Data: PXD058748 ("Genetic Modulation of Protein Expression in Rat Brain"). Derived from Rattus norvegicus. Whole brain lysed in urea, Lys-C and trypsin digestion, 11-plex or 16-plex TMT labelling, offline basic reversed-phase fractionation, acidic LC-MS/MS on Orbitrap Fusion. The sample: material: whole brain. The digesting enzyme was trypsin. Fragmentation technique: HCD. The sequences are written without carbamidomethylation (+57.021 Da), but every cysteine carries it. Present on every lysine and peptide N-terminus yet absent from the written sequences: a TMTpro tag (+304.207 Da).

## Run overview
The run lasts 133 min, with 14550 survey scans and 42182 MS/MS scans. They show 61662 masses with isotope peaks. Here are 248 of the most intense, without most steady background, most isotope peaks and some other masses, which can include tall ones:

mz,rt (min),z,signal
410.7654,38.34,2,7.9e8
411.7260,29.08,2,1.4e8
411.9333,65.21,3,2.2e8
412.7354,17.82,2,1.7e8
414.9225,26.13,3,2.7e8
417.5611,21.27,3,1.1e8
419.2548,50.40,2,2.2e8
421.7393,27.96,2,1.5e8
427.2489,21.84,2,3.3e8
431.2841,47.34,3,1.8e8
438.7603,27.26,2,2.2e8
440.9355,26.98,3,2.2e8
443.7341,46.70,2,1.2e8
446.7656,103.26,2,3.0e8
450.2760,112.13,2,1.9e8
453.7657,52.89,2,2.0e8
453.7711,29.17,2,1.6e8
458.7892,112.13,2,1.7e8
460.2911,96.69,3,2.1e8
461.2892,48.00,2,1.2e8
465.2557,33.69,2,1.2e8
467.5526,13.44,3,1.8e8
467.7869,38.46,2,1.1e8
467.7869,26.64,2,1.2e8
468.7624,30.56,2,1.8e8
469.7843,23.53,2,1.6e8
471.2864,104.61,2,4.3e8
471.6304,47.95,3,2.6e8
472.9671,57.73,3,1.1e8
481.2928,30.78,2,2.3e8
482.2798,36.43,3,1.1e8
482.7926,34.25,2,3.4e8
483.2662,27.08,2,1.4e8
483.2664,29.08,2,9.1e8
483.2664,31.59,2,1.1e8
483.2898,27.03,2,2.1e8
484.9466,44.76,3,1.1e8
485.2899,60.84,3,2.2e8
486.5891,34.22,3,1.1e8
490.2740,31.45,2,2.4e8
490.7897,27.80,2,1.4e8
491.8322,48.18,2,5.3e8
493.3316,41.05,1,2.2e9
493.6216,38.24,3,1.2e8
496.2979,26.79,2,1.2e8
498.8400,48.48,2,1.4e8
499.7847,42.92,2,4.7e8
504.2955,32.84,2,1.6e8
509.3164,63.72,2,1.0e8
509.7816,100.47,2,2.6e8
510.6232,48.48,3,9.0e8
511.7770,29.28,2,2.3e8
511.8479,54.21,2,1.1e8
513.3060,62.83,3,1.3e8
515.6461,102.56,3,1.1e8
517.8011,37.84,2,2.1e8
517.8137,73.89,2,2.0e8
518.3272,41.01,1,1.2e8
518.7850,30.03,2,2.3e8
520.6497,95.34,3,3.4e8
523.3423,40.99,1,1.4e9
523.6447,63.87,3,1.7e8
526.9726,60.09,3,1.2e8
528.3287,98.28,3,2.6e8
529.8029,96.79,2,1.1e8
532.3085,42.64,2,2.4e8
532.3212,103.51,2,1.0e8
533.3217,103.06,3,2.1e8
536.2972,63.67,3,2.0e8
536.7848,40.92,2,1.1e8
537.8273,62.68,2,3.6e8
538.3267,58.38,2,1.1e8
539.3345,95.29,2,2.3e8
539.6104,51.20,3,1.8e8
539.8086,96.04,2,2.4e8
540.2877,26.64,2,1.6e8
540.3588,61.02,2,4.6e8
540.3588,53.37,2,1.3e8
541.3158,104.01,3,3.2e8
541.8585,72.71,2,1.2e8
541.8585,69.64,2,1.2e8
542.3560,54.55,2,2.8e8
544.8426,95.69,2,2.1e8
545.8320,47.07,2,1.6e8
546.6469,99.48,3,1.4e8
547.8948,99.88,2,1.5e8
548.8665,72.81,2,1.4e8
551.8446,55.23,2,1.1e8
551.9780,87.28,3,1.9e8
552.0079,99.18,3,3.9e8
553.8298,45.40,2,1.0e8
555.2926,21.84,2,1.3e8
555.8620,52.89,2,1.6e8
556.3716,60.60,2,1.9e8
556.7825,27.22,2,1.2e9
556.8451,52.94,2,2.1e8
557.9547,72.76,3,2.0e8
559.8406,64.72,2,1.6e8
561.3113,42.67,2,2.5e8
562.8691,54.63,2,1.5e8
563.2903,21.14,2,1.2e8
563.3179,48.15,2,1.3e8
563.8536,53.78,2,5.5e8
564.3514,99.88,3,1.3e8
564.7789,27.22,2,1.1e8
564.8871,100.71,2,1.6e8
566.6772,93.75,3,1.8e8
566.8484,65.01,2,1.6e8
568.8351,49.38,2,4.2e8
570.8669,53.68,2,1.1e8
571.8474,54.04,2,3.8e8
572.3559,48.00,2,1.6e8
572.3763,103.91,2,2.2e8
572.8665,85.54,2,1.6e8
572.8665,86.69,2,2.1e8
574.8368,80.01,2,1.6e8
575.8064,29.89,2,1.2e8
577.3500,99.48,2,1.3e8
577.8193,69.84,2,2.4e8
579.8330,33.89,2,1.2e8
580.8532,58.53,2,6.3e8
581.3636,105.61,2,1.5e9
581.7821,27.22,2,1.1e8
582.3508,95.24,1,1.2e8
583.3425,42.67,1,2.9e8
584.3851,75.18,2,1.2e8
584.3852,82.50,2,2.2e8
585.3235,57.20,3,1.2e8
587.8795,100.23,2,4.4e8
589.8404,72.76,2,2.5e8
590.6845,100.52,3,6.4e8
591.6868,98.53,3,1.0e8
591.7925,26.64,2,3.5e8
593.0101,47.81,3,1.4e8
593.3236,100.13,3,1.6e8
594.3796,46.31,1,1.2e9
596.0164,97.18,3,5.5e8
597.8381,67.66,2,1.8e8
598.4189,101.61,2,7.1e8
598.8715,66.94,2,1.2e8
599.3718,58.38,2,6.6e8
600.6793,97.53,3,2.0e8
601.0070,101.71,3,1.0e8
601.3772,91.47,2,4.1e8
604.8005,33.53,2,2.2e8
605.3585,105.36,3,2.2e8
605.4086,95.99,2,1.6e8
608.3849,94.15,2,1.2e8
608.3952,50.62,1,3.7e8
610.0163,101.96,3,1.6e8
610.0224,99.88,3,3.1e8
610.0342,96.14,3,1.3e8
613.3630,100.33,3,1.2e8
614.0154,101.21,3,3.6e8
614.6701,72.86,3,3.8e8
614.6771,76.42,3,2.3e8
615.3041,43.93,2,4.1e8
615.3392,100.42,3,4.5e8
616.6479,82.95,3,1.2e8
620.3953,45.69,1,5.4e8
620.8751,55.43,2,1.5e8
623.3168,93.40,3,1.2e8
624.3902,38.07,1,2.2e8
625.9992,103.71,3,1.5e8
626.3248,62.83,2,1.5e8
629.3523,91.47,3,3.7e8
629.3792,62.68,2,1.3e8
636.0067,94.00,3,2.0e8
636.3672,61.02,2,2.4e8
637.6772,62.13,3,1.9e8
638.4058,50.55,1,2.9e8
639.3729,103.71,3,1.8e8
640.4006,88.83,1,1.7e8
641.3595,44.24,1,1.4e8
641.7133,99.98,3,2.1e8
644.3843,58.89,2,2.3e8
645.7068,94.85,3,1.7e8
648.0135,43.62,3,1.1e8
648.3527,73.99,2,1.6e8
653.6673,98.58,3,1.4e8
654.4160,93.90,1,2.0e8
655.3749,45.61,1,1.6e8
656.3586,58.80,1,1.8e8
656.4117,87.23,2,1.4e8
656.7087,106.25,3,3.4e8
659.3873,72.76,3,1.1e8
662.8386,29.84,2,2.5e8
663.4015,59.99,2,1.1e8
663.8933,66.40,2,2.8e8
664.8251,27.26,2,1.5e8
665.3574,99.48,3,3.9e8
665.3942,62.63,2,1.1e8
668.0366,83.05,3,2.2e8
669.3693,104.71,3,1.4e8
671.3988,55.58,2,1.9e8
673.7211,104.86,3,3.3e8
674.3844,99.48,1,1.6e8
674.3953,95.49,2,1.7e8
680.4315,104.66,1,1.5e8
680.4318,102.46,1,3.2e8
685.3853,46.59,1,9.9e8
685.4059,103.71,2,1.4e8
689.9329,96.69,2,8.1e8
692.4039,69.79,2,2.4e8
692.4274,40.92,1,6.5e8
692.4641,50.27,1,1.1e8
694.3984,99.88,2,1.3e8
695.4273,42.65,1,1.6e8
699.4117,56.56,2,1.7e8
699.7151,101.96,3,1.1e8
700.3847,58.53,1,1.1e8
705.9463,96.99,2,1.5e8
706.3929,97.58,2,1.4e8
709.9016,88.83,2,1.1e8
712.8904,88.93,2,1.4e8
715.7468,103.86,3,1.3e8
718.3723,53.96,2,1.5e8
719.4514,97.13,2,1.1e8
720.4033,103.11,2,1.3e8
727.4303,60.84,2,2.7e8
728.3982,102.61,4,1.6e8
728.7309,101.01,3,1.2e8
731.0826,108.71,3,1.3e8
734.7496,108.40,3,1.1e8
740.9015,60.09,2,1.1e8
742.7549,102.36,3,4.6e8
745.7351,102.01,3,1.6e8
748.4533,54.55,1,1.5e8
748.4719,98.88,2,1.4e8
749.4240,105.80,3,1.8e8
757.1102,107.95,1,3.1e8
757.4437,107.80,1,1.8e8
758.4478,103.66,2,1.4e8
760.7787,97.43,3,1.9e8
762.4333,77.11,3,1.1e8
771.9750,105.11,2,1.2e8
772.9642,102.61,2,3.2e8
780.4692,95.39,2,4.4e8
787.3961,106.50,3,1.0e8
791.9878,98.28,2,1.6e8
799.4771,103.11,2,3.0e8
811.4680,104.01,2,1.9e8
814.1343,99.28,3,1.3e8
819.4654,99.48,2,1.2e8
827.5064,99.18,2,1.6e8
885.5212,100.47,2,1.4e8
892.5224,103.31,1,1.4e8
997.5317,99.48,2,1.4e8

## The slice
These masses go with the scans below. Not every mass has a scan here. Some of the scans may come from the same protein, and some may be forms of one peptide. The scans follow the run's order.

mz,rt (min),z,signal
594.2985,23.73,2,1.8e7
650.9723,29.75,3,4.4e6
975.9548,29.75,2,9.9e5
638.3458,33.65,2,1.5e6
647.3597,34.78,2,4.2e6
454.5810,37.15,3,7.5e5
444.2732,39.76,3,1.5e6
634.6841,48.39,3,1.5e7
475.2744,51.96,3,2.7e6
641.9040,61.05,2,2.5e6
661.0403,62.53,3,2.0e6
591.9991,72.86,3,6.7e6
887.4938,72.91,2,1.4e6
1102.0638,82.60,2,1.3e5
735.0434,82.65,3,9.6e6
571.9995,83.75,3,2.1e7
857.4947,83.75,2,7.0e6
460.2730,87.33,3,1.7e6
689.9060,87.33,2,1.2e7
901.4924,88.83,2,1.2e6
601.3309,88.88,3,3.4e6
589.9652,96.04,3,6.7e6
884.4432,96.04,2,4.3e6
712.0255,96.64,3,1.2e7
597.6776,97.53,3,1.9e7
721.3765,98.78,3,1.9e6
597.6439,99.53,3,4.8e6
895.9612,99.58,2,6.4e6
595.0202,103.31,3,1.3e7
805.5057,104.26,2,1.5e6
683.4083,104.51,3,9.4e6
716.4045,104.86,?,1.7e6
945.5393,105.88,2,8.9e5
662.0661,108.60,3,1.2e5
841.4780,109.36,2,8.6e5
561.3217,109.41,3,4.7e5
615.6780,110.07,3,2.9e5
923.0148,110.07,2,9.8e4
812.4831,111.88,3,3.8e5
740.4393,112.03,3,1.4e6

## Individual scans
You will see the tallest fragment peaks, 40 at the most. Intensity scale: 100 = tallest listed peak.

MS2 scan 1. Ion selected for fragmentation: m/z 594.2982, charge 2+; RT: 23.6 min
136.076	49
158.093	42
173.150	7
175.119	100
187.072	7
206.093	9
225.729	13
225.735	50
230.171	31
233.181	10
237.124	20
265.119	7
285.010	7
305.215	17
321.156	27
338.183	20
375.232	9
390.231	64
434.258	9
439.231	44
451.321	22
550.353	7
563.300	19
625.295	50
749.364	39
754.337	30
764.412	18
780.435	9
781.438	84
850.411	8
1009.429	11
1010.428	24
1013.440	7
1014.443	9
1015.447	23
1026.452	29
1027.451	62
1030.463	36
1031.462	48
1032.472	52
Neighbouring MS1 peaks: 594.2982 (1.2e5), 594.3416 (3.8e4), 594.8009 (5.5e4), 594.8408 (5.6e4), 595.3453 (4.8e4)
First choice: EEGETYR
Estimated confidence: 70%
Alternatives: something unlisted (30%)
From: von Willebrand factor A domain-containing protein 8 (Vwa8, A0A0G2K3W1), if the peptide is right
Annotation: 175.119 (y1), 338.183 (y2), 439.231 (y3), 625.295 (y5), 754.337 (y6), 434.258 (b1), 563.300 (b2), 749.364 (b4), 850.411 (b5), 158.093 (y1-NH3), 321.156 (y2-NH3), 136.076 (imm(Y)), 305.215 (intact tag)

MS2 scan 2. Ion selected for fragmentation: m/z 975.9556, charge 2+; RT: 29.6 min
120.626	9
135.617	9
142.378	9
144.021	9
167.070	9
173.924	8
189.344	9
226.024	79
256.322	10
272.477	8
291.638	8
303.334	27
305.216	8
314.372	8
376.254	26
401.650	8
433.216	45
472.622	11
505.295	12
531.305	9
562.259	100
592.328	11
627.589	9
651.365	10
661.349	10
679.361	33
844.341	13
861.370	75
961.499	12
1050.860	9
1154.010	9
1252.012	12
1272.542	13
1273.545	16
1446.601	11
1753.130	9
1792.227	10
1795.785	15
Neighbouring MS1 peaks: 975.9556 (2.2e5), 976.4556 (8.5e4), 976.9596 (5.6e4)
First choice: AESSPNAEPSDEGNSR
Estimated confidence: 99%
Alternatives: nothing close
From: SPARC-like protein 1 (Sparcl1, P24054)
Annotation: 433.216 (y4), 562.259 (y5), 861.370 (y8), 1272.542 (y12), 1446.601 (y14), 376.254 (b1), 505.295 (b2), 592.328 (b3), 679.361 (b4), 961.499 (b7), 844.341 (y8-NH3), 661.349 (b4-H2O), 651.365 (a4), 305.216 (intact tag), 1273.545 (y12 isotope)

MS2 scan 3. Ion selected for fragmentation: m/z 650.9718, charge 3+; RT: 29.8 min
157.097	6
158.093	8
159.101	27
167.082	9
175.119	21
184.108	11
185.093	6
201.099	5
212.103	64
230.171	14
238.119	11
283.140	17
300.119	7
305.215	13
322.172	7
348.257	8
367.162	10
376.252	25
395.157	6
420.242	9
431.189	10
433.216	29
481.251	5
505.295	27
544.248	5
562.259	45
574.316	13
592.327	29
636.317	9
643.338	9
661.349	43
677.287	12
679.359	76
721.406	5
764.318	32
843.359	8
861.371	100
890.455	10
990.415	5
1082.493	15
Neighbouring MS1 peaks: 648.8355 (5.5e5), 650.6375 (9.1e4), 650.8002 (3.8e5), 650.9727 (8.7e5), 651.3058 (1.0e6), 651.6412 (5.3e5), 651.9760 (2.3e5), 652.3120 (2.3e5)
The same neutral mass as scan 2, in a different charge state and at about the same time. Shared peaks include scan 2's b1, b2, b3, b4, y4, y5 and y8.
First choice: AESSPNAEPSDEGNSR
Estimated confidence: 99%
Alternatives: nothing close
From: SPARC-like protein 1 (Sparcl1, P24054)
Annotation: 175.119 (y1), 433.216 (y4), 562.259 (y5), 677.287 (y6), 764.318 (y7), 861.371 (y8), 431.189 (y8++), 990.415 (y9), 376.252 (b1), 505.295 (b2), 592.327 (b3), 679.359 (b4), 890.455 (b6), 158.093 (y1-NH3), 544.248 (y5-H2O), 843.359 (y8-H2O), 574.316 (b3-H2O), 661.349 (b4-H2O), 348.257 (a1), 157.097 (int. SP-CO), 167.082 (int. SP-H2O), 184.108 (int. PN-CO), 185.093 (int. SP), 212.103 (int. PN), 283.140 (int. PNA), 300.119 (int. PSD), 305.215 (intact tag)

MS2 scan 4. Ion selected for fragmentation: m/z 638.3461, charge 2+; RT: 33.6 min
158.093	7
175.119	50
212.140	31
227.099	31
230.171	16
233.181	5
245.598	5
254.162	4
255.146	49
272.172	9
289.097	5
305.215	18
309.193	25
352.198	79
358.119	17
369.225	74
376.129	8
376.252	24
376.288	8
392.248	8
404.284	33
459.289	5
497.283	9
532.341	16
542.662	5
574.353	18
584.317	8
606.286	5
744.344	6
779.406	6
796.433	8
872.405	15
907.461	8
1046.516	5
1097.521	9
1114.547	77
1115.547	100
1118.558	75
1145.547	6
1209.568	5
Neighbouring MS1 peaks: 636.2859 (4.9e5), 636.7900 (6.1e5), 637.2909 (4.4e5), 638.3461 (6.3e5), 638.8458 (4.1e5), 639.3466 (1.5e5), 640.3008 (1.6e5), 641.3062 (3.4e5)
First choice: VQCSQPPR
Estimated confidence: 99%
Alternatives: nothing close
From: Protein phosphatase 1, regulatory subunit 3G (Ppp1r3g, A0ABK0LMU7)
Annotation: 175.119 (y1), 272.172 (y2), 369.225 (y3), 497.283 (y4), 584.317 (y5), 744.344 (y6), 872.405 (y7), 404.284 (b1), 532.341 (b2), 779.406 (b4), 907.461 (b5), 158.093 (y1-NH3), 254.162 (y2-H2O), 255.146 (y2-NH3), 352.198 (y3-NH3), 376.288 (a1), 289.097 (int. QC), 358.119 (int. QCS-H2O), 376.129 (int. QCS), 305.215 (intact tag)

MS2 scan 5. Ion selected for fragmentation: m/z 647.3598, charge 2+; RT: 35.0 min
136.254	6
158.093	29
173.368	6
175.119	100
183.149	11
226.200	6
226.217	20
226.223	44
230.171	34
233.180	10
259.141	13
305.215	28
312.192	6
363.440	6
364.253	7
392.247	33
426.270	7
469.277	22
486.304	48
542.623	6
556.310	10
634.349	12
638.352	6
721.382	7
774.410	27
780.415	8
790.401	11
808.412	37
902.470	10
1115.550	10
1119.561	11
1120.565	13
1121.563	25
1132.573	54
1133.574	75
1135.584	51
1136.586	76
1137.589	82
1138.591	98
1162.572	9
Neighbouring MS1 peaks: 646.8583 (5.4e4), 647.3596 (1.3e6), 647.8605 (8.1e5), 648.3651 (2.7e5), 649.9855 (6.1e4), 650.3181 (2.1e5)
First choice: SQGGSSPLTR
Estimated confidence: 99%
Alternatives: nothing close
From: Signal-induced proliferation-associated 1-like protein 1 (Sipa1l1, O35412)
Annotation: 175.119 (y1), 486.304 (y4), 774.410 (y8), 902.470 (y9), 392.247 (b1), 634.349 (b4), 721.382 (b5), 808.412 (b6), 158.093 (y1-NH3), 259.141 (y2-NH3), 469.277 (y4-NH3), 556.310 (y5-NH3), 790.401 (b6-H2O), 364.253 (a1), 780.415 (a6), 638.352 (precursor-H2O++), 312.192 (int. PLT), 305.215 (intact tag)

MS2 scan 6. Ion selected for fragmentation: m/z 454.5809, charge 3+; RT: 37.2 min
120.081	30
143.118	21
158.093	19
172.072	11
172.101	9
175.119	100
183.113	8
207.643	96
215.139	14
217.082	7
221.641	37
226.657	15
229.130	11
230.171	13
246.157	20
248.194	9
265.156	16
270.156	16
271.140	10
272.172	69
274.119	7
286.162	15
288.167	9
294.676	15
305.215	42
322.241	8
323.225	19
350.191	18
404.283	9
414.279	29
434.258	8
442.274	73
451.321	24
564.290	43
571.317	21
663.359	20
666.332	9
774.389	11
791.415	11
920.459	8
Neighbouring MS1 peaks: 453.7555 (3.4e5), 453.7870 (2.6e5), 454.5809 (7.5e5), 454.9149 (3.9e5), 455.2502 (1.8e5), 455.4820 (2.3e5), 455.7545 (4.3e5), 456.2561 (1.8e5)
First choice: HEQVGNFAR
Estimated confidence: 99%
Alternatives: nothing close
From: Elongin-A (Eloa, Q63187)
Annotation: 175.119 (y1), 246.157 (y2), 564.290 (y5), 663.359 (y6), 791.415 (y7), 920.459 (y8), 442.274 (b1), 221.641 (b1++), 571.317 (b2), 286.162 (b2++), 350.191 (b3++), 158.093 (y1-NH3), 229.130 (y2-NH3), 774.389 (y7-NH3), 414.279 (a1), 172.072 (int. GN), 271.140 (int. VGN), 120.081 (imm(F)), 305.215 (intact tag)

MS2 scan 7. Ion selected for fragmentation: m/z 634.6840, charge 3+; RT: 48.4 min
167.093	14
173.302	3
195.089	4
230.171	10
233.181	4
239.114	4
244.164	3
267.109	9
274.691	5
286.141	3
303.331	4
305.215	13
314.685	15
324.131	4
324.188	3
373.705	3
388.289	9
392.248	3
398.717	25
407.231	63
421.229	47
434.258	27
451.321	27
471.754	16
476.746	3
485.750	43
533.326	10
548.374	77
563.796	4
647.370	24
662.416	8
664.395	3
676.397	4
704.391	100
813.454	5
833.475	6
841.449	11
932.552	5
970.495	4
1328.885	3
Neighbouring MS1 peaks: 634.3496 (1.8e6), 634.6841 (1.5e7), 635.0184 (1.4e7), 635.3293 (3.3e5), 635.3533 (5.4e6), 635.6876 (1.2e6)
First choice: EVNGHEVGNNPK
Estimated confidence: 99%
Alternatives: nothing close
From: Protein associated with LIN7 2, MAGUK p55 family member (Pals2, B5DFE0)
Annotation: 451.321 (y1), 548.374 (y2), 274.691 (y2++), 662.416 (y3), 833.475 (y5), 932.552 (y6), 434.258 (b1), 533.326 (b2), 647.370 (b3), 704.391 (b4), 841.449 (b5), 421.229 (b5++), 970.495 (b6), 485.750 (b6++), 563.796 (b8++), 476.746 (b6-H2O++), 676.397 (a4), 813.454 (a5), 167.093 (int. GH-CO), 195.089 (int. GH), 239.114 (int. HE-CO), 267.109 (int. HE), 286.141 (int. EVG), 324.131 (int. GHE), 305.215 (intact tag)

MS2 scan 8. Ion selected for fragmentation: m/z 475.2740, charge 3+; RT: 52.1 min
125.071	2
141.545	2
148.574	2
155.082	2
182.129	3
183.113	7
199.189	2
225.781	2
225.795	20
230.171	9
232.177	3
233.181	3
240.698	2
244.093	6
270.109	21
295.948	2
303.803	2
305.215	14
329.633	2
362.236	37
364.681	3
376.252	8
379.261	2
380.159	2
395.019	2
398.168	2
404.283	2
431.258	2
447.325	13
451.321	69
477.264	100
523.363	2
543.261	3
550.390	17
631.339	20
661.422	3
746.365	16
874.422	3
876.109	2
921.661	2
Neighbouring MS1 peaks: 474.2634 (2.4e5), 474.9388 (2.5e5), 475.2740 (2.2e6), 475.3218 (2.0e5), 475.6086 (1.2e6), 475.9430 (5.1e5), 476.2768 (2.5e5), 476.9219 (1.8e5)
First choice: GDPGDQVK
Estimated confidence: 90%
Alternatives: nothing close
From: Family with sequence similarity 120 member A (Fam120a, D4AB03)
Annotation: 451.321 (y1), 550.390 (y2), 362.236 (b1), 477.264 (b2), 631.339 (b4), 746.365 (b5), 874.422 (b6), 661.422 (y3-NH3), 155.082 (int. PG), 244.093 (int. DQ), 270.109 (int. DPG), 398.168 (int. PGDQ), 305.215 (intact tag)

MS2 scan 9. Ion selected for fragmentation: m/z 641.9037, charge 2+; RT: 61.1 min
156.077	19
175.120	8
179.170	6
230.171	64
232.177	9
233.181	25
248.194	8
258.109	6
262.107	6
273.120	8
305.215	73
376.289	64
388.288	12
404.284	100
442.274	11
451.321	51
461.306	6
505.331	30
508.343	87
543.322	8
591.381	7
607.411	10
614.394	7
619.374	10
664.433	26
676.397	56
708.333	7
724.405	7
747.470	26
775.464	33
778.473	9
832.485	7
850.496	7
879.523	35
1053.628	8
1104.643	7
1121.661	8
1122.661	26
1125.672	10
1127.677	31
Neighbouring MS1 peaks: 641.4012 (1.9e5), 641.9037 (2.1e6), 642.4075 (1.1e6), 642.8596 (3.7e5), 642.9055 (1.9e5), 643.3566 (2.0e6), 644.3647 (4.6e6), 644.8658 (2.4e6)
First choice: VTNGVGK
Estimated confidence: 99%
Alternatives: nothing close
From: Phosphatidylserine synthase 1 (Ptdss1, Q5PQL5)
Annotation: 451.321 (y1), 508.343 (y2), 607.411 (y3), 664.433 (y4), 778.473 (y5), 879.523 (y6), 404.284 (b1), 505.331 (b2), 619.374 (b3), 676.397 (b4), 775.464 (b5), 832.485 (b6), 376.289 (a1), 591.381 (a3), 747.470 (a5), 273.120 (int. TNG), 305.215 (intact tag)

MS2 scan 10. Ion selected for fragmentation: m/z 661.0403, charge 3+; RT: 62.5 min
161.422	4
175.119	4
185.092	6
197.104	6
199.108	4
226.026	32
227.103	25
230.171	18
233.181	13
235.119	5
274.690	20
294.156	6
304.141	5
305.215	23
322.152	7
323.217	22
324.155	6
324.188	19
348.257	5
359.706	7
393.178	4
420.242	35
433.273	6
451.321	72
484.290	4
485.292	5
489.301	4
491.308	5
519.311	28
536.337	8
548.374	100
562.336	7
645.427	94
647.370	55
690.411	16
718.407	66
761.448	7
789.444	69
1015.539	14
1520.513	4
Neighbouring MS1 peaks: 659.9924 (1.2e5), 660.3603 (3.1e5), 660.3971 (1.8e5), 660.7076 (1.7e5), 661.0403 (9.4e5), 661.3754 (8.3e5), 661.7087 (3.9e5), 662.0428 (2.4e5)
First choice: DVQAAPEPSHPPK
Estimated confidence: 99%
Alternatives: nothing close
From: Acyl-CoA-binding domain-containing protein 4 (Acbd4, Q6DGF9)
Annotation: 451.321 (y1), 548.374 (y2), 274.690 (y2++), 645.427 (y3), 323.217 (y3++), 420.242 (b1), 519.311 (b2), 647.370 (b3), 718.407 (b4), 789.444 (b5), 1015.539 (b7), 690.411 (a4), 761.448 (a5), 185.092 (int. PS), 199.108 (int. PE-CO), 227.103 (int. PE), 235.119 (int. HP), 304.141 (int. PSH-H2O), 322.152 (int. PSH), 324.155 (int. PEP), 305.215 (intact tag)

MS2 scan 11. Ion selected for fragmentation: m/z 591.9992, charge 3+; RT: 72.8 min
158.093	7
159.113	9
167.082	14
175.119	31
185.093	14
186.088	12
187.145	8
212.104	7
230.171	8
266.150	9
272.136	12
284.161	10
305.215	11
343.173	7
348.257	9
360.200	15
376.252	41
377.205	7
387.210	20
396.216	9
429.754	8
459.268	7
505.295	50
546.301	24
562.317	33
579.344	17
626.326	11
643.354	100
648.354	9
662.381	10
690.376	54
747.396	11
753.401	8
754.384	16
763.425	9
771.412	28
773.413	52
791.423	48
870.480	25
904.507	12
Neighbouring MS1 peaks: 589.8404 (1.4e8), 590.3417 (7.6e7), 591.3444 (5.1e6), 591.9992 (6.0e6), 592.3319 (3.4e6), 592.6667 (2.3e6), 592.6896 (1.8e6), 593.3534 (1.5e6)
First choice: AEGQTLVQPSVANR
Estimated confidence: 99%
Alternatives: nothing close
From: Plakophilin 4 (Pkp4, F1M2K6)
Annotation: 175.119 (y1), 360.200 (y3), 459.268 (y4), 546.301 (y5), 643.354 (y6), 771.412 (y7), 870.480 (y8), 376.252 (b1), 505.295 (b2), 562.317 (b3), 690.376 (b4), 791.423 (b5), 904.507 (b6), 158.093 (y1-NH3), 272.136 (y2-NH3), 343.173 (y3-NH3), 626.326 (y6-NH3), 753.401 (y7-H2O), 754.384 (y7-NH3), 377.205 (y7-H2O++), 773.413 (b5-H2O), 348.257 (a1), 662.381 (a4), 763.425 (a5), 167.082 (int. PS-H2O), 185.093 (int. PS), 186.088 (int. GQ), 266.150 (int. PSV-H2O), 284.161 (int. PSV), 305.215 (intact tag)

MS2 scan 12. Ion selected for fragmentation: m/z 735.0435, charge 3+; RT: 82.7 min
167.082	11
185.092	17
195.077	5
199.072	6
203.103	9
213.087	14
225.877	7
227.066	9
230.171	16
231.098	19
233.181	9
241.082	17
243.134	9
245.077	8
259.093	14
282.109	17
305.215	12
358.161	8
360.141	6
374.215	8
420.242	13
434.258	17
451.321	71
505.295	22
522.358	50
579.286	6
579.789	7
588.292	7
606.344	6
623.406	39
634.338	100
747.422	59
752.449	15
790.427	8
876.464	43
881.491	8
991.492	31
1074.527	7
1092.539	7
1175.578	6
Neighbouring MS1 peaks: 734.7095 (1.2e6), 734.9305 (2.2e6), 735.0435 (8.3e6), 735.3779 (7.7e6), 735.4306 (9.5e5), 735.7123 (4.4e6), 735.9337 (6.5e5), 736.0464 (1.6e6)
First choice: EAELEDTTEEETAK
Estimated confidence: 99%
Alternatives: nothing close
From: non-specific serine/threonine protein kinase (Srpk2, A0A8I6GM61)
Annotation: 451.321 (y1), 522.358 (y2), 623.406 (y3), 752.449 (y4), 881.491 (y5), 434.258 (b1), 505.295 (b2), 634.338 (b3), 747.422 (b4), 876.464 (b5), 991.492 (b6), 1092.539 (b7), 1074.527 (b7-H2O), 1175.578 (b8-H2O), 606.344 (a3), 185.092 (int. TT-H2O), 203.103 (int. TT), 213.087 (int. TE-H2O), 227.066 (int. ED-H2O), 231.098 (int. TE), 241.082 (int. EE-H2O), 243.134 (int. EL), 245.077 (int. ED), 259.093 (int. EE), 358.161 (int. LED), 360.141 (int. TEE), 305.215 (intact tag)

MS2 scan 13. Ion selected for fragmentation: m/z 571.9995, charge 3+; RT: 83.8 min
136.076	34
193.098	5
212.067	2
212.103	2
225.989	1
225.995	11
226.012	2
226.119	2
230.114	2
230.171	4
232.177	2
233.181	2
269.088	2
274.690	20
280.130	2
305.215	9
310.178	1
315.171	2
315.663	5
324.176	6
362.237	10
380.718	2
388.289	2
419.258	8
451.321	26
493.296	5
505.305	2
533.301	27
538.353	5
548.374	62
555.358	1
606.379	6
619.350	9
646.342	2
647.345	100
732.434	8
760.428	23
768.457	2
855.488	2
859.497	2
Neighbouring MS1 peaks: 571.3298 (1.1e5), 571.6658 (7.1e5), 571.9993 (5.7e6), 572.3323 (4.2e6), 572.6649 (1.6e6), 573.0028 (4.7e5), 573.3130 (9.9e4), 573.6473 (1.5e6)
First choice: GGNNLVSGYPK
Estimated confidence: 99%
Alternatives: nothing close
From: Hemopexin (Hpx, P20059)
Annotation: 451.321 (y1), 548.374 (y2), 274.690 (y2++), 768.457 (y4), 855.488 (y5), 362.237 (b1), 419.258 (b2), 533.301 (b3), 647.345 (b4), 760.428 (b5), 859.497 (b6), 505.305 (a3), 619.350 (a4), 732.434 (a5), 136.076 (imm(Y)), 305.215 (intact tag)

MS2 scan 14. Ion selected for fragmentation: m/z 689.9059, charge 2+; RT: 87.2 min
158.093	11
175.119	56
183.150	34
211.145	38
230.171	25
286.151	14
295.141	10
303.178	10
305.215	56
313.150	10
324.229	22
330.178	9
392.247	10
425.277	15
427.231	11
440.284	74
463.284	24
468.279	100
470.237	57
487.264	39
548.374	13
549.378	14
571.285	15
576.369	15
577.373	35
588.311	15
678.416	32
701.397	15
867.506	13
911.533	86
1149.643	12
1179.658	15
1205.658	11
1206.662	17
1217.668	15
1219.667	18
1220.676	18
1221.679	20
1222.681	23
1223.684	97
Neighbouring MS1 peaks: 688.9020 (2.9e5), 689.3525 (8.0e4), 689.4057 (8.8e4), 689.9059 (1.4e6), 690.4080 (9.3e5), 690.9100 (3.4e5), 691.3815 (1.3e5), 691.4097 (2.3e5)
First choice: YPIITPSQR
Estimated confidence: 99%
Alternatives: nothing close
From: Brevican core protein (Bcan, P55068)
Annotation: 175.119 (y1), 303.178 (y2), 487.264 (y4), 588.311 (y5), 701.397 (y6), 911.533 (y8), 468.279 (b1), 678.416 (b3), 158.093 (y1-NH3), 286.151 (y2-NH3), 470.237 (y4-NH3), 571.285 (y5-NH3), 440.284 (a1), 183.150 (int. PI-CO), 211.145 (int. PI), 295.141 (int. PSQ-H2O), 313.150 (int. PSQ), 324.229 (int. PII), 425.277 (int. PIIT), 305.215 (intact tag)

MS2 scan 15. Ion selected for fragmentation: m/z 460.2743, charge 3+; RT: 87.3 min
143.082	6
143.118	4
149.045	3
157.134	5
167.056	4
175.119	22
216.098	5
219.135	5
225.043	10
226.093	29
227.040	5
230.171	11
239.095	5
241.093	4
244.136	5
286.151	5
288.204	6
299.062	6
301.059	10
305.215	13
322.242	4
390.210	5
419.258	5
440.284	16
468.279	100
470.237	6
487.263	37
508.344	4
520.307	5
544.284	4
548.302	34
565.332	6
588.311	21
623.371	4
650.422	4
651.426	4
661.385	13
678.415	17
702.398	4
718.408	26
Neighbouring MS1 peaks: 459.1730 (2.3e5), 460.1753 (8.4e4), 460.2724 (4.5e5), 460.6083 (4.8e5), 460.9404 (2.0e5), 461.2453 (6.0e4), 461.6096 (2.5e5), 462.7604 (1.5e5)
The same neutral mass as scan 14, in a different charge state and at about the same time. Shared peaks include scan 14's b1, b3, y1, y4 and y5.
First choice: YPIITPSQR
Estimated confidence: 99%
Alternatives: nothing close
From: Brevican core protein (Bcan, P55068)
Annotation: 175.119 (y1), 390.210 (y3), 487.263 (y4), 244.136 (y4++), 588.311 (y5), 468.279 (b1), 565.332 (b2), 678.415 (b3), 286.151 (y2-NH3), 470.237 (y4-NH3), 440.284 (a1), 650.422 (a3), 216.098 (int. SQ), 305.215 (intact tag)

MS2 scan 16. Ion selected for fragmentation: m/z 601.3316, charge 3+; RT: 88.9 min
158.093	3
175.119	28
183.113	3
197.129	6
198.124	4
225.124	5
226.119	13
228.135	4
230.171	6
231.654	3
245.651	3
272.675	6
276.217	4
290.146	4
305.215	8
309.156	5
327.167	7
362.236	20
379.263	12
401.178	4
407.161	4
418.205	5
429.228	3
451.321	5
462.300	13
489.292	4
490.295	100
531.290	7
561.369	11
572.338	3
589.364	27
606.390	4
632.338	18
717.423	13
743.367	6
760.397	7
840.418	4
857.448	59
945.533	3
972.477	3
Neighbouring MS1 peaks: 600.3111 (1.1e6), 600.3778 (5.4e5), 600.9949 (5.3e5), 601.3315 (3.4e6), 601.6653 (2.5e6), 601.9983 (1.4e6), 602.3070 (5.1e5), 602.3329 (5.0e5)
First choice: GQVQLDPQTLQDR
Estimated confidence: 99%
Alternatives: nothing close
From: Breakpoint cluster region protein (Bcr, F1LXF1)
Annotation: 175.119 (y1), 290.146 (y2), 418.205 (y3), 531.290 (y4), 632.338 (y5), 760.397 (y6), 857.448 (y7), 429.228 (y7++), 972.477 (y8), 362.236 (b1), 490.295 (b2), 589.364 (b3), 717.423 (b4), 945.533 (b6), 158.093 (y1-NH3), 401.178 (y3-NH3), 743.367 (y6-NH3), 840.418 (y7-NH3), 572.338 (b3-NH3), 462.300 (a2), 561.369 (a3), 198.124 (int. PQ-CO), 226.119 (int. PQ), 228.135 (int. QV), 309.156 (int. PQT-H2O), 327.167 (int. PQT), 305.215 (intact tag)

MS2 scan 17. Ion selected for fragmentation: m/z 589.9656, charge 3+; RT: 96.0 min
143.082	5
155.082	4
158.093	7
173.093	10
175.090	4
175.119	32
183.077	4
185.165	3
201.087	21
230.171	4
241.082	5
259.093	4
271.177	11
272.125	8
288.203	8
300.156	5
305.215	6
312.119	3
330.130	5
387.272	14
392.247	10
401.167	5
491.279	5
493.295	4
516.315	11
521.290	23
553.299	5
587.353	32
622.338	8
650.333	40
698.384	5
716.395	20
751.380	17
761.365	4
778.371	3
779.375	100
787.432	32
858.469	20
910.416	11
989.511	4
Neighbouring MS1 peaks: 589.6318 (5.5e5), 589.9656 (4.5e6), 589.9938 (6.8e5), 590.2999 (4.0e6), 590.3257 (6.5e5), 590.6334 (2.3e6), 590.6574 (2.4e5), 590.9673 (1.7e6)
First choice: SEEEMAAEAEVLR
Estimated confidence: 99%
Alternatives: nothing close
From: Bis(5'-adenosyl)-triphosphatase (Fhit, Q9JIX3)
Annotation: 175.119 (y1), 288.203 (y2), 387.272 (y3), 516.315 (y4), 587.353 (y5), 716.395 (y6), 787.432 (y7), 858.469 (y8), 989.511 (y9), 392.247 (b1), 521.290 (b2), 650.333 (b3), 779.375 (b4), 910.416 (b5), 158.093 (y1-NH3), 271.177 (y2-NH3), 698.384 (y6-H2O), 761.365 (b4-H2O), 493.295 (a2), 622.338 (a3), 751.380 (a4), 143.082 (int. AA), 173.093 (int. AE-CO), 183.077 (int. AE-H2O), 201.087 (int. AE), 241.082 (int. EE-H2O), 259.093 (int. EE), 272.125 (int. AAE), 300.156 (int. AEV), 312.119 (int. EAE-H2O), 330.130 (int. EAE), 401.167 (int. AEAE), 305.215 (intact tag)

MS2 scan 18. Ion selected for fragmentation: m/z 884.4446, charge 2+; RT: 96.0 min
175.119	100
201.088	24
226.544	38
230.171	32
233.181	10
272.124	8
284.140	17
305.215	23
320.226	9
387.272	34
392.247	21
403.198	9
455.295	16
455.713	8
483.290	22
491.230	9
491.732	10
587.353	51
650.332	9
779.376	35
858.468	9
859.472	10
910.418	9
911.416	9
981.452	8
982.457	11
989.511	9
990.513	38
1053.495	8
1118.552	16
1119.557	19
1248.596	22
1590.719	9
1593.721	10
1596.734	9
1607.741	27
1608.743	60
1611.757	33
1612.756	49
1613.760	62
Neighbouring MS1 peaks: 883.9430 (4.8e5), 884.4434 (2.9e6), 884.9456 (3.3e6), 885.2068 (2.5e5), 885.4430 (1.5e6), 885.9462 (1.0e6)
The same neutral mass as scan 17, at another charge and at about the same time. The peaks in common include that scan's b3, b4, b5, y1, y3, y5, y8 and y9.
First choice: SEEEMAAEAEVLR
Estimated confidence: 99%
Alternatives: nothing close
From: Bis(5'-adenosyl)-triphosphatase (Fhit, Q9JIX3)
Annotation: 175.119 (y1), 387.272 (y3), 587.353 (y5), 858.468 (y8), 989.511 (y9), 1118.552 (y10), 392.247 (b1), 650.332 (b3), 779.376 (b4), 910.418 (b5), 981.452 (b6), 272.124 (int. AAE), 305.215 (intact tag), 859.472 (y8 isotope), 911.416 (b5 isotope), 1119.557 (y10 isotope)

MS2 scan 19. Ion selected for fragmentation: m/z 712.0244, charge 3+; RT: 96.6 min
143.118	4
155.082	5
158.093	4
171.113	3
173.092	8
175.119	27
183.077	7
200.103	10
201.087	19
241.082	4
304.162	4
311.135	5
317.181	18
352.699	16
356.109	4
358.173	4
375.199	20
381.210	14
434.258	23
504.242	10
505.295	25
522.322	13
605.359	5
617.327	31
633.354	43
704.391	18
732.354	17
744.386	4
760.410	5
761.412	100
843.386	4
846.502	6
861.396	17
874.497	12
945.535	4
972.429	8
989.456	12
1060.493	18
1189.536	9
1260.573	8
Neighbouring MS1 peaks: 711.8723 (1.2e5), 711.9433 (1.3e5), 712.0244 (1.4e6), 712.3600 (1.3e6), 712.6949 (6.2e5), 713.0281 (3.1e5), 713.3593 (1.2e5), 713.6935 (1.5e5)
First choice: EAQAGLAEAQEDLEAER
Estimated confidence: 99%
Alternatives: nothing close
From: Myosin heavy chain 14 (Myh14, A0A8I6A9A3)
Annotation: 175.119 (y1), 304.162 (y2), 375.199 (y3), 504.242 (y4), 617.327 (y5), 732.354 (y6), 861.396 (y7), 989.456 (y8), 1060.493 (y9), 1189.536 (y10), 1260.573 (y11), 434.258 (b1), 505.295 (b2), 633.354 (b3), 704.391 (b4), 761.412 (b5), 874.497 (b6), 945.535 (b7), 158.093 (y1-NH3), 358.173 (y3-NH3), 843.386 (y7-H2O), 972.429 (y8-NH3), 744.386 (b5-NH3), 605.359 (a3), 846.502 (a6), 143.118 (int. GL-CO), 171.113 (int. GL), 173.092 (int. AE-CO), 183.077 (int. AE-H2O), 200.103 (int. AQ), 201.087 (int. AE)

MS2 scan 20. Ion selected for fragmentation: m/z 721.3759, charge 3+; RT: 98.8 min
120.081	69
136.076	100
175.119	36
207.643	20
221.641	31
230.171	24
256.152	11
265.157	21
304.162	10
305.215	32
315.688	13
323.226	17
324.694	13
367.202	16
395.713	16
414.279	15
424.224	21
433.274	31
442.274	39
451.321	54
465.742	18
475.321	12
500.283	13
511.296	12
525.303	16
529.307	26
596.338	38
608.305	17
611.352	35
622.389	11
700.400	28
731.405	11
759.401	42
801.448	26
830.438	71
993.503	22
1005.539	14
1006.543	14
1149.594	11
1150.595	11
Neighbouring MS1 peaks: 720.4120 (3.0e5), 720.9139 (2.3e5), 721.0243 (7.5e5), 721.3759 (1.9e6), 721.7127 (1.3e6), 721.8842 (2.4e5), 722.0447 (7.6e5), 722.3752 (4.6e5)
First choice: QYYAYLTDTQCK
Estimated confidence: 95%
Alternatives: nothing close
From: Phosphatidylserine synthase 1 (Ptdss1, Q5PQL5)
Annotation: 451.321 (y1), 611.352 (y2), 433.274 (b1), 596.338 (b2), 759.401 (b3), 830.438 (b4), 993.503 (b5), 731.405 (a3), 136.076 (imm(Y)), 305.215 (intact tag)

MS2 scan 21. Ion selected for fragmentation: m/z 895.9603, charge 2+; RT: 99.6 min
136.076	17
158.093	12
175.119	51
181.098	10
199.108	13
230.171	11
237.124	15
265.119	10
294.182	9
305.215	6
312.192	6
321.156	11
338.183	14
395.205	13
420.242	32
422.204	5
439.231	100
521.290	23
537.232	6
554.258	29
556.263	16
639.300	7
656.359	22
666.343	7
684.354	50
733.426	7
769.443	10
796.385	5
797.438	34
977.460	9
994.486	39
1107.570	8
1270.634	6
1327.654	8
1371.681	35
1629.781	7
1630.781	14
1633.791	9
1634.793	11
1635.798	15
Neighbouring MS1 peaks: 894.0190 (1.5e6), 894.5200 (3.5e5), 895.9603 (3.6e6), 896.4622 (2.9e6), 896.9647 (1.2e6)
First choice: DTYIPTIEDTYR
Estimated confidence: 99%
Alternatives: nothing close
From: DIRAS family GTPase 1 (Diras1, D4A304)
Annotation: 175.119 (y1), 338.183 (y2), 439.231 (y3), 554.258 (y4), 796.385 (y6), 994.486 (y8), 1107.570 (y9), 1270.634 (y10), 1371.681 (y11), 420.242 (b1), 521.290 (b2), 684.354 (b3), 797.438 (b4), 158.093 (y1-NH3), 321.156 (y2-NH3), 422.204 (y3-NH3), 537.232 (y4-NH3), 977.460 (y8-NH3), 666.343 (b3-H2O), 656.359 (a3), 769.443 (a4), 181.098 (int. PT-H2O), 199.108 (int. PT), 237.124 (int. TY-CO), 265.119 (int. TY), 294.182 (int. IPT-H2O), 312.192 (int. IPT), 556.263 (int. PTIED), 136.076 (imm(Y)), 305.215 (intact tag)

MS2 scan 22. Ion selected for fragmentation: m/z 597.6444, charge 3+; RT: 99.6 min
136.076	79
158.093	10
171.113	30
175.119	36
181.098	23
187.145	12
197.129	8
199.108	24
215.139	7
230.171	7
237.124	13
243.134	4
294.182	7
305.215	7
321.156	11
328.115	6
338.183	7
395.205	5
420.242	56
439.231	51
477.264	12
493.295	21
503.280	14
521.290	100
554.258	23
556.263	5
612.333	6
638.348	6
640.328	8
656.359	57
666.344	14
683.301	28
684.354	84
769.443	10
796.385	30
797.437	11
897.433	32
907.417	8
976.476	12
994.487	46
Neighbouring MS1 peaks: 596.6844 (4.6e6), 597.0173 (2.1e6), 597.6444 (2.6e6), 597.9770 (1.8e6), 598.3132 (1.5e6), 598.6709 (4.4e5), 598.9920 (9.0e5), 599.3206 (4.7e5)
Same neutral mass as scan 21, in a different charge state and at about the same time. Shared peaks include that scan's b3, b4, y1, y2, y3, y4, y6 and y8.
First choice: DTYIPTIEDTYR
Estimated confidence: 99%
Alternatives: nothing close
From: DIRAS family GTPase 1 (Diras1, D4A304)
Annotation: 175.119 (y1), 338.183 (y2), 439.231 (y3), 554.258 (y4), 683.301 (y5), 796.385 (y6), 897.433 (y7), 994.487 (y8), 420.242 (b1), 521.290 (b2), 684.354 (b3), 797.437 (b4), 158.093 (y1-NH3), 321.156 (y2-NH3), 976.476 (y8-H2O), 503.280 (b2-H2O), 666.344 (b3-H2O), 493.295 (a2), 656.359 (a3), 769.443 (a4), 171.113 (int. PT-CO), 181.098 (int. PT-H2O), 187.145 (int. TI-CO), 197.129 (int. TI-H2O), 199.108 (int. PT), 215.139 (int. TI), 243.134 (int. IE), 556.263 (int. PTIED), 136.076 (imm(Y)), 305.215 (intact tag)

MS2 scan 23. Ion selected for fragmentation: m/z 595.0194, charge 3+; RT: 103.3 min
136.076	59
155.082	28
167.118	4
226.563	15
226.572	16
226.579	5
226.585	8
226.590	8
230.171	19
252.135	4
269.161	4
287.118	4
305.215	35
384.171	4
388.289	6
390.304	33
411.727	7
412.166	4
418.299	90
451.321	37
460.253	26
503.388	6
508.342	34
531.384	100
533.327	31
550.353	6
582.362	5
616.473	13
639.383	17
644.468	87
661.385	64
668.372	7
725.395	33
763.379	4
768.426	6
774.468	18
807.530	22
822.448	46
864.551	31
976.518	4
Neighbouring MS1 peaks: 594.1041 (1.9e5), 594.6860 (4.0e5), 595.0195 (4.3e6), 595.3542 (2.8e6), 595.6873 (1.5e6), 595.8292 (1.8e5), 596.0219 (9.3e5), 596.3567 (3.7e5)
First choice: LDQLQLEGMK
Estimated confidence: 90%
Alternatives: nothing close
From: Calcium-independent phospholipase A2-gamma (Pnpla8, D3ZRC4)
Annotation: 451.321 (y1), 582.362 (y2), 639.383 (y3), 768.426 (y4), 418.299 (b1), 533.327 (b2), 661.385 (b3), 774.468 (b4), 390.304 (a1), 305.215 (intact tag)

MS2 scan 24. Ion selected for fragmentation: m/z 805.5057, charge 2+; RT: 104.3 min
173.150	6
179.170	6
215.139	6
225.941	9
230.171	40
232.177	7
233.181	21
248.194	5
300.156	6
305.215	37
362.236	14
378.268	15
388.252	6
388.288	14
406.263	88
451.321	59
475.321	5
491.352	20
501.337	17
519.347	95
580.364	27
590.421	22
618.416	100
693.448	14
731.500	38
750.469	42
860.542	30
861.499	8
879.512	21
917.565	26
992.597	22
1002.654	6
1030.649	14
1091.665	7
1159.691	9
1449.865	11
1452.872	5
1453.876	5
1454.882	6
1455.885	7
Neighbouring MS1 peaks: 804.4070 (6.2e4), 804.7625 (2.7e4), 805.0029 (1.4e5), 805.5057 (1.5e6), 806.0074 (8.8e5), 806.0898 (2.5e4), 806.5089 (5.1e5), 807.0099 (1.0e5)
First choice: TLVLEGLEK
Estimated confidence: 99%
Alternatives: nothing close
From: von Willebrand factor A domain-containing protein 8 (Vwa8, A0A0G2K3W1)
Annotation: 451.321 (y1), 580.364 (y2), 693.448 (y3), 750.469 (y4), 879.512 (y5), 992.597 (y6), 1091.665 (y7), 406.263 (b1), 519.347 (b2), 618.416 (b3), 731.500 (b4), 860.542 (b5), 917.565 (b6), 1030.649 (b7), 1159.691 (b8), 861.499 (y5-H2O), 501.337 (b2-H2O), 378.268 (a1), 491.352 (a2), 590.421 (a3), 1002.654 (a7), 300.156 (int. LEG), 305.215 (intact tag)

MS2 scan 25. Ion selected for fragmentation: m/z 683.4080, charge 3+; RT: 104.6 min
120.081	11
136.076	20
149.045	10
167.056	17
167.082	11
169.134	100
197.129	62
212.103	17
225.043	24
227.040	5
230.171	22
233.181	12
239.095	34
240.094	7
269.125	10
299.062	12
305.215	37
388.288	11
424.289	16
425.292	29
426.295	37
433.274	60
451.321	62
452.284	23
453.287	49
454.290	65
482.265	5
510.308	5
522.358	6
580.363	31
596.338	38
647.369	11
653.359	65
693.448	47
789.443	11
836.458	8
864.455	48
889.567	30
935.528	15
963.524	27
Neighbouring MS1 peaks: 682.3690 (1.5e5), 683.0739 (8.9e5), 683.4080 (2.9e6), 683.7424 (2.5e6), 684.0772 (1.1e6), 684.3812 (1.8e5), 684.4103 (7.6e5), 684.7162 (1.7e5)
First choice: QYGPNVPVPVLEK
Estimated confidence: 99%
Alternatives: nothing close
From: von Willebrand factor A domain-containing protein 8 (Vwa8, A0A0G2K3W1)
Annotation: 451.321 (y1), 580.363 (y2), 693.448 (y3), 889.567 (y5), 433.274 (b1), 596.338 (b2), 653.359 (b3), 864.455 (b5), 963.524 (b6), 836.458 (a5), 935.528 (a6), 269.125 (int. GPN), 136.076 (imm(Y)), 305.215 (intact tag)

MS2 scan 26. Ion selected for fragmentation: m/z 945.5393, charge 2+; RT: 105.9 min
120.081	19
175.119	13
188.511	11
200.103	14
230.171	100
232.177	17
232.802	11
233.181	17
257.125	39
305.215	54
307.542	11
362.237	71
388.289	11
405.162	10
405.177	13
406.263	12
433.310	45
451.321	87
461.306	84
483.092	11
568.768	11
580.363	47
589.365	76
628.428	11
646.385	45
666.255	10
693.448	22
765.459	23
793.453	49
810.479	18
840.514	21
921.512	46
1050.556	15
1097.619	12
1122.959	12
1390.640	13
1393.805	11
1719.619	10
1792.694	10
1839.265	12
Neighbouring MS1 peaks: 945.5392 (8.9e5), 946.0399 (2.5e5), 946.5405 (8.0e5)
First choice: GVQGFQEFLEK
Estimated confidence: 99%
Alternatives: nothing close
From: a variant or close relative of Family with sequence similarity 120 member A (Fam120a, D4AB03)
Annotation: 451.321 (y1), 580.363 (y2), 693.448 (y3), 840.514 (y4), 1097.619 (y6), 362.237 (b1), 461.306 (b2), 589.365 (b3), 646.385 (b4), 793.453 (b5), 921.512 (b6), 1050.556 (b7), 433.310 (a2), 765.459 (a5), 405.177 (int. FQE), 120.081 (imm(F)), 305.215 (intact tag)

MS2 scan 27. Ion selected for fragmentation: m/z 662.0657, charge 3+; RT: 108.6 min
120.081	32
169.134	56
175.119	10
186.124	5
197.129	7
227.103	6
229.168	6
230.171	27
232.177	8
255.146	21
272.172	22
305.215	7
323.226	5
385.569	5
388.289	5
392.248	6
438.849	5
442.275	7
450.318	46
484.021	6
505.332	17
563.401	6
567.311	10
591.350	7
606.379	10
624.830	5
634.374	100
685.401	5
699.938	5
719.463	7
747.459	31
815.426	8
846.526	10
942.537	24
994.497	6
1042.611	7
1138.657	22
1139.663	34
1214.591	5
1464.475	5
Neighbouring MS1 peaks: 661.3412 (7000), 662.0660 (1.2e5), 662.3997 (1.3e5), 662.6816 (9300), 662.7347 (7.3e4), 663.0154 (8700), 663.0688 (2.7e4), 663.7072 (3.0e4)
First choice: SLEIVPVGTVNVSLPR
Estimated confidence: 99%
Alternatives: nothing close
From: Oxysterol-binding protein (Osbpl7, A0ABK0L2K0)
Annotation: 175.119 (y1), 272.172 (y2), 685.401 (y6), 942.537 (y9), 1138.657 (y11), 392.248 (b1), 505.332 (b2), 634.374 (b3), 747.459 (b4), 846.526 (b5), 255.146 (y2-NH3), 606.379 (a3), 719.463 (a4), 169.134 (int. VP-CO), 197.129 (int. VP), 305.215 (intact tag)

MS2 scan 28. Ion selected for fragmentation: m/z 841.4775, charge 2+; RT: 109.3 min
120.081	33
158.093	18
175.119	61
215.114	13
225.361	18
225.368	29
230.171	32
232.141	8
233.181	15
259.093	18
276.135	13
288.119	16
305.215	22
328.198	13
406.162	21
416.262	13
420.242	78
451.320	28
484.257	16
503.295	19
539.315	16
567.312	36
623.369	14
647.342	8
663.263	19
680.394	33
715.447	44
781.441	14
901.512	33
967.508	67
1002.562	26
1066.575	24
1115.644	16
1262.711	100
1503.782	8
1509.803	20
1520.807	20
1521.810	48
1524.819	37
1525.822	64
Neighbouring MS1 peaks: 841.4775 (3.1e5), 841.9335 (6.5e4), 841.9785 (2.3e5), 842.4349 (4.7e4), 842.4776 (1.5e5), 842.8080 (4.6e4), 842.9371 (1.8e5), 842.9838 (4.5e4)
First choice: DFITGEVISALGR
Estimated confidence: 99%
Alternatives: nothing close
From: Actin binding LIM protein family, member 3 (Ablim3, A0ABK0M3S5)
Annotation: 175.119 (y1), 232.141 (y2), 416.262 (y4), 503.295 (y5), 715.447 (y7), 901.512 (y9), 1002.562 (y10), 1115.644 (y11), 1262.711 (y12), 420.242 (b1), 567.312 (b2), 680.394 (b3), 781.441 (b4), 967.508 (b6), 1066.575 (b7), 158.093 (y1-NH3), 215.114 (y2-NH3), 328.198 (y3-NH3), 539.315 (a2), 288.119 (int. TGE), 120.081 (imm(F)), 305.215 (intact tag)

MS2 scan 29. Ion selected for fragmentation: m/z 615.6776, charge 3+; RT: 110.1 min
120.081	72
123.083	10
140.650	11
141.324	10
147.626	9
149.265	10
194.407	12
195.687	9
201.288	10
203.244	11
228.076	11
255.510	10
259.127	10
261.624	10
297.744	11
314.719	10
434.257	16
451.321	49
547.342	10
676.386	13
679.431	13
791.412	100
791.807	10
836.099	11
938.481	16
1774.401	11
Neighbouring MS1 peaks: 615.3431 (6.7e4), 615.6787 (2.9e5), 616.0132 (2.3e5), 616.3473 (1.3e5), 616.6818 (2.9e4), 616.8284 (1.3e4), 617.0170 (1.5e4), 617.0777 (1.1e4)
First choice: ELEDFVEDLK
Estimated confidence: 99%
Alternatives: nothing close
From: Enhancer trap locus 4 (Etl4, A0A8I6GEH8)
Annotation: 451.321 (y1), 679.431 (y3), 434.257 (b1), 547.342 (b2), 676.386 (b3), 791.412 (b4), 938.481 (b5), 120.081 (imm(F))

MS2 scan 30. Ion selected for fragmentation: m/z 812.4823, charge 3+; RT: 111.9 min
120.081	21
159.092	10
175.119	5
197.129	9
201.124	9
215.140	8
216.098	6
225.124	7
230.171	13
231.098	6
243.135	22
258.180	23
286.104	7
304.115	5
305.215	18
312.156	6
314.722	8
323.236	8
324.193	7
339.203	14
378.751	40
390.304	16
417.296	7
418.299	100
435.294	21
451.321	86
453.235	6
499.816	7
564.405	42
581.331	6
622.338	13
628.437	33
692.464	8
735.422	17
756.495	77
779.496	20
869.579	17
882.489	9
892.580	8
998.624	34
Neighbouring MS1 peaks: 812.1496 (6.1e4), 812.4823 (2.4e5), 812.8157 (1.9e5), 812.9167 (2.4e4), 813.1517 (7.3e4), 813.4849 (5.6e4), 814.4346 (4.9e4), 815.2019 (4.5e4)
First choice: LPLQIEISDTELSQIK
Estimated confidence: 99%
Alternatives: nothing close
From: Transmembrane protein 132B (Tmem132b, A0A0G2K3D9)
Annotation: 451.321 (y1), 564.405 (y2), 692.464 (y3), 779.496 (y4), 892.580 (y5), 418.299 (b1), 628.437 (b3), 756.495 (b4), 869.579 (b5), 998.624 (b6), 390.304 (a1), 201.124 (int. IS), 215.140 (int. IE-CO), 216.098 (int. SQ), 225.124 (int. IE-H2O), 231.098 (int. TE), 243.135 (int. IE), 286.104 (int. SDT-H2O), 304.115 (int. SDT), 339.203 (int. PLQ), 581.331 (int. PLQIE), 305.215 (intact tag)

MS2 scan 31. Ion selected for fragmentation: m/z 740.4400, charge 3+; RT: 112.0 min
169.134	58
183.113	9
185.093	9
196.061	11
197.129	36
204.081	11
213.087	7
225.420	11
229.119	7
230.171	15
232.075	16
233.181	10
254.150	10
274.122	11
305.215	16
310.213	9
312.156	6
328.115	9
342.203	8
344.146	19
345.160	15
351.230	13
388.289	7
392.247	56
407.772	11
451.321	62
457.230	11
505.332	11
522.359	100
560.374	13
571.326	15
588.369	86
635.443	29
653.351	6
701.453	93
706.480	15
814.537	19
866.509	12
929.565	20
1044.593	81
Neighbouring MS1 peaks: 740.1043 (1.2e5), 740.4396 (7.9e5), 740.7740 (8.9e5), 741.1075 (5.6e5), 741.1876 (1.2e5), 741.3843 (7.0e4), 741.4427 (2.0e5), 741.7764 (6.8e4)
First choice: SPVLLDDPVLCAIAK
Estimated confidence: 99%
Alternatives: nothing close
From: 3-alpha-hydroxysteroid dehydrogenase (Akr1c9, P23457)
Annotation: 451.321 (y1), 522.359 (y2), 635.443 (y3), 706.480 (y4), 866.509 (y5), 392.247 (b1), 588.369 (b3), 701.453 (b4), 814.537 (b5), 929.565 (b6), 1044.593 (b7), 505.332 (y2-NH3), 560.374 (a3), 169.134 (int. PV-CO), 185.093 (int. DP-CO), 197.129 (int. PV), 204.081 (int. CA-CO), 213.087 (int. DP), 229.119 (int. LD), 232.075 (int. CA), 274.122 (int. LC), 310.213 (int. PVL), 312.156 (int. DPV), 328.115 (int. DDP), 342.203 (int. LLD), 344.146 (int. LDD), 345.160 (int. LCA), 457.230 (int. LLDD), 653.351 (int. PVLLDD), 305.215 (intact tag)

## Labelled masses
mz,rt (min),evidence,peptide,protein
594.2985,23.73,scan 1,EEGETYR (uncertain),"Vwa8, if the peptide is right"
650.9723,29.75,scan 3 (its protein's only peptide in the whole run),AESSPNAEPSDEGNSR,Sparcl1 (rests on one peptide)
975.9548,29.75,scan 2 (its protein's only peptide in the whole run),AESSPNAEPSDEGNSR,Sparcl1 (rests on one peptide)
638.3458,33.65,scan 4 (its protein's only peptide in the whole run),VQCSQPPR,Ppp1r3g (rests on one peptide)
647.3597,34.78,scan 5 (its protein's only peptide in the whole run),SQGGSSPLTR,Sipa1l1 (rests on one peptide)
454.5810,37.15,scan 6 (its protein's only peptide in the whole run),HEQVGNFAR,Eloa (rests on one peptide)
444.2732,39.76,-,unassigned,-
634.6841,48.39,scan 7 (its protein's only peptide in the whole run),EVNGHEVGNNPK,Pals2 (rests on one peptide)
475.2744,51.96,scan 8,GDPGDQVK,Fam120a
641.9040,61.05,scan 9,VTNGVGK,Ptdss1
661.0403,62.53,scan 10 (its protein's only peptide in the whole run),DVQAAPEPSHPPK,Acbd4 (rests on one peptide)
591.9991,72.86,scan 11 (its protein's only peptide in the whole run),AEGQTLVQPSVANR,Pkp4 (rests on one peptide)
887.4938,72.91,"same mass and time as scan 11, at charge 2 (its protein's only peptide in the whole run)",AEGQTLVQPSVANR,Pkp4 (rests on one peptide)
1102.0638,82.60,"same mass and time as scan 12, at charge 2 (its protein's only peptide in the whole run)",EAELEDTTEEETAK,Srpk2 (rests on one peptide)
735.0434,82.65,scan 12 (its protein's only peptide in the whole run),EAELEDTTEEETAK,Srpk2 (rests on one peptide)
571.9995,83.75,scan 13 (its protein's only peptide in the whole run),GGNNLVSGYPK,Hpx (rests on one peptide)
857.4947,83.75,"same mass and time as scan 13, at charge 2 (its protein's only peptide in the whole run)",GGNNLVSGYPK,Hpx (rests on one peptide)
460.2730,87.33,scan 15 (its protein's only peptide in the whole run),YPIITPSQR,Bcan (rests on one peptide)
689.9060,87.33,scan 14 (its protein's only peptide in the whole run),YPIITPSQR,Bcan (rests on one peptide)
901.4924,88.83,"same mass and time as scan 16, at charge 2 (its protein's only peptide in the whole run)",GQVQLDPQTLQDR,Bcr (rests on one peptide)
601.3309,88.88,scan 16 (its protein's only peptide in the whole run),GQVQLDPQTLQDR,Bcr (rests on one peptide)
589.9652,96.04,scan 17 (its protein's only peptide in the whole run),SEEEMAAEAEVLR,Fhit (rests on one peptide)
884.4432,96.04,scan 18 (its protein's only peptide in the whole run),SEEEMAAEAEVLR,Fhit (rests on one peptide)
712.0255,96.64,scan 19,EAQAGLAEAQEDLEAER,Myh14
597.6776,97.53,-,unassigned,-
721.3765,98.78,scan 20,QYYAYLTDTQCK,Ptdss1
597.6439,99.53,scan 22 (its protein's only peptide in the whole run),DTYIPTIEDTYR,Diras1 (rests on one peptide)
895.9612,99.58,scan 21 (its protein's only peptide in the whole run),DTYIPTIEDTYR,Diras1 (rests on one peptide)
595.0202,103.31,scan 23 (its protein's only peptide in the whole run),LDQLQLEGMK,Pnpla8 (rests on one peptide)
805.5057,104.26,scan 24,TLVLEGLEK,Vwa8
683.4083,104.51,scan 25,QYGPNVPVPVLEK,Vwa8
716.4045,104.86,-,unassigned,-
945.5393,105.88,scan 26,GVQGFQEFLEK,a variant or close relative of Fam120a
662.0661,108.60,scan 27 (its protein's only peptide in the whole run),SLEIVPVGTVNVSLPR,Osbpl7 (rests on one peptide)
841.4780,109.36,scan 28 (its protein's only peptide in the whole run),DFITGEVISALGR,Ablim3 (rests on one peptide)
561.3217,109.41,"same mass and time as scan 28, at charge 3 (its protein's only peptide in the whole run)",DFITGEVISALGR,Ablim3 (rests on one peptide)
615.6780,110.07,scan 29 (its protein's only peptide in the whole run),ELEDFVEDLK,Etl4 (rests on one peptide)
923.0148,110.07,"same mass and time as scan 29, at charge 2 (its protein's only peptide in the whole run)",ELEDFVEDLK,Etl4 (rests on one peptide)
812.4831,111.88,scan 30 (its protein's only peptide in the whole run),LPLQIEISDTELSQIK,Tmem132b (rests on one peptide)
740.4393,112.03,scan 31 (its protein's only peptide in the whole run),SPVLLDDPVLCAIAK,Akr1c9 (rests on one peptide)

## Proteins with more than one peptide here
- Scans 8 and 26: 2 peptides of Family with sequence similarity 120 member A (Fam120a, D4AB03) or of its close relatives.
- Scans 9 and 20: 2 peptides of Phosphatidylserine synthase 1 (Ptdss1, Q5PQL5). These scans cover residues 337-348 and 466-472 of its 473 residues.
- Scans 24 and 25: 2 peptides of von Willebrand factor A domain-containing protein 8 (Vwa8, A0A0G2K3W1). These scans cover residues 171-179 and 941-953 of its 1905 residues. Scan 1 may belong here too.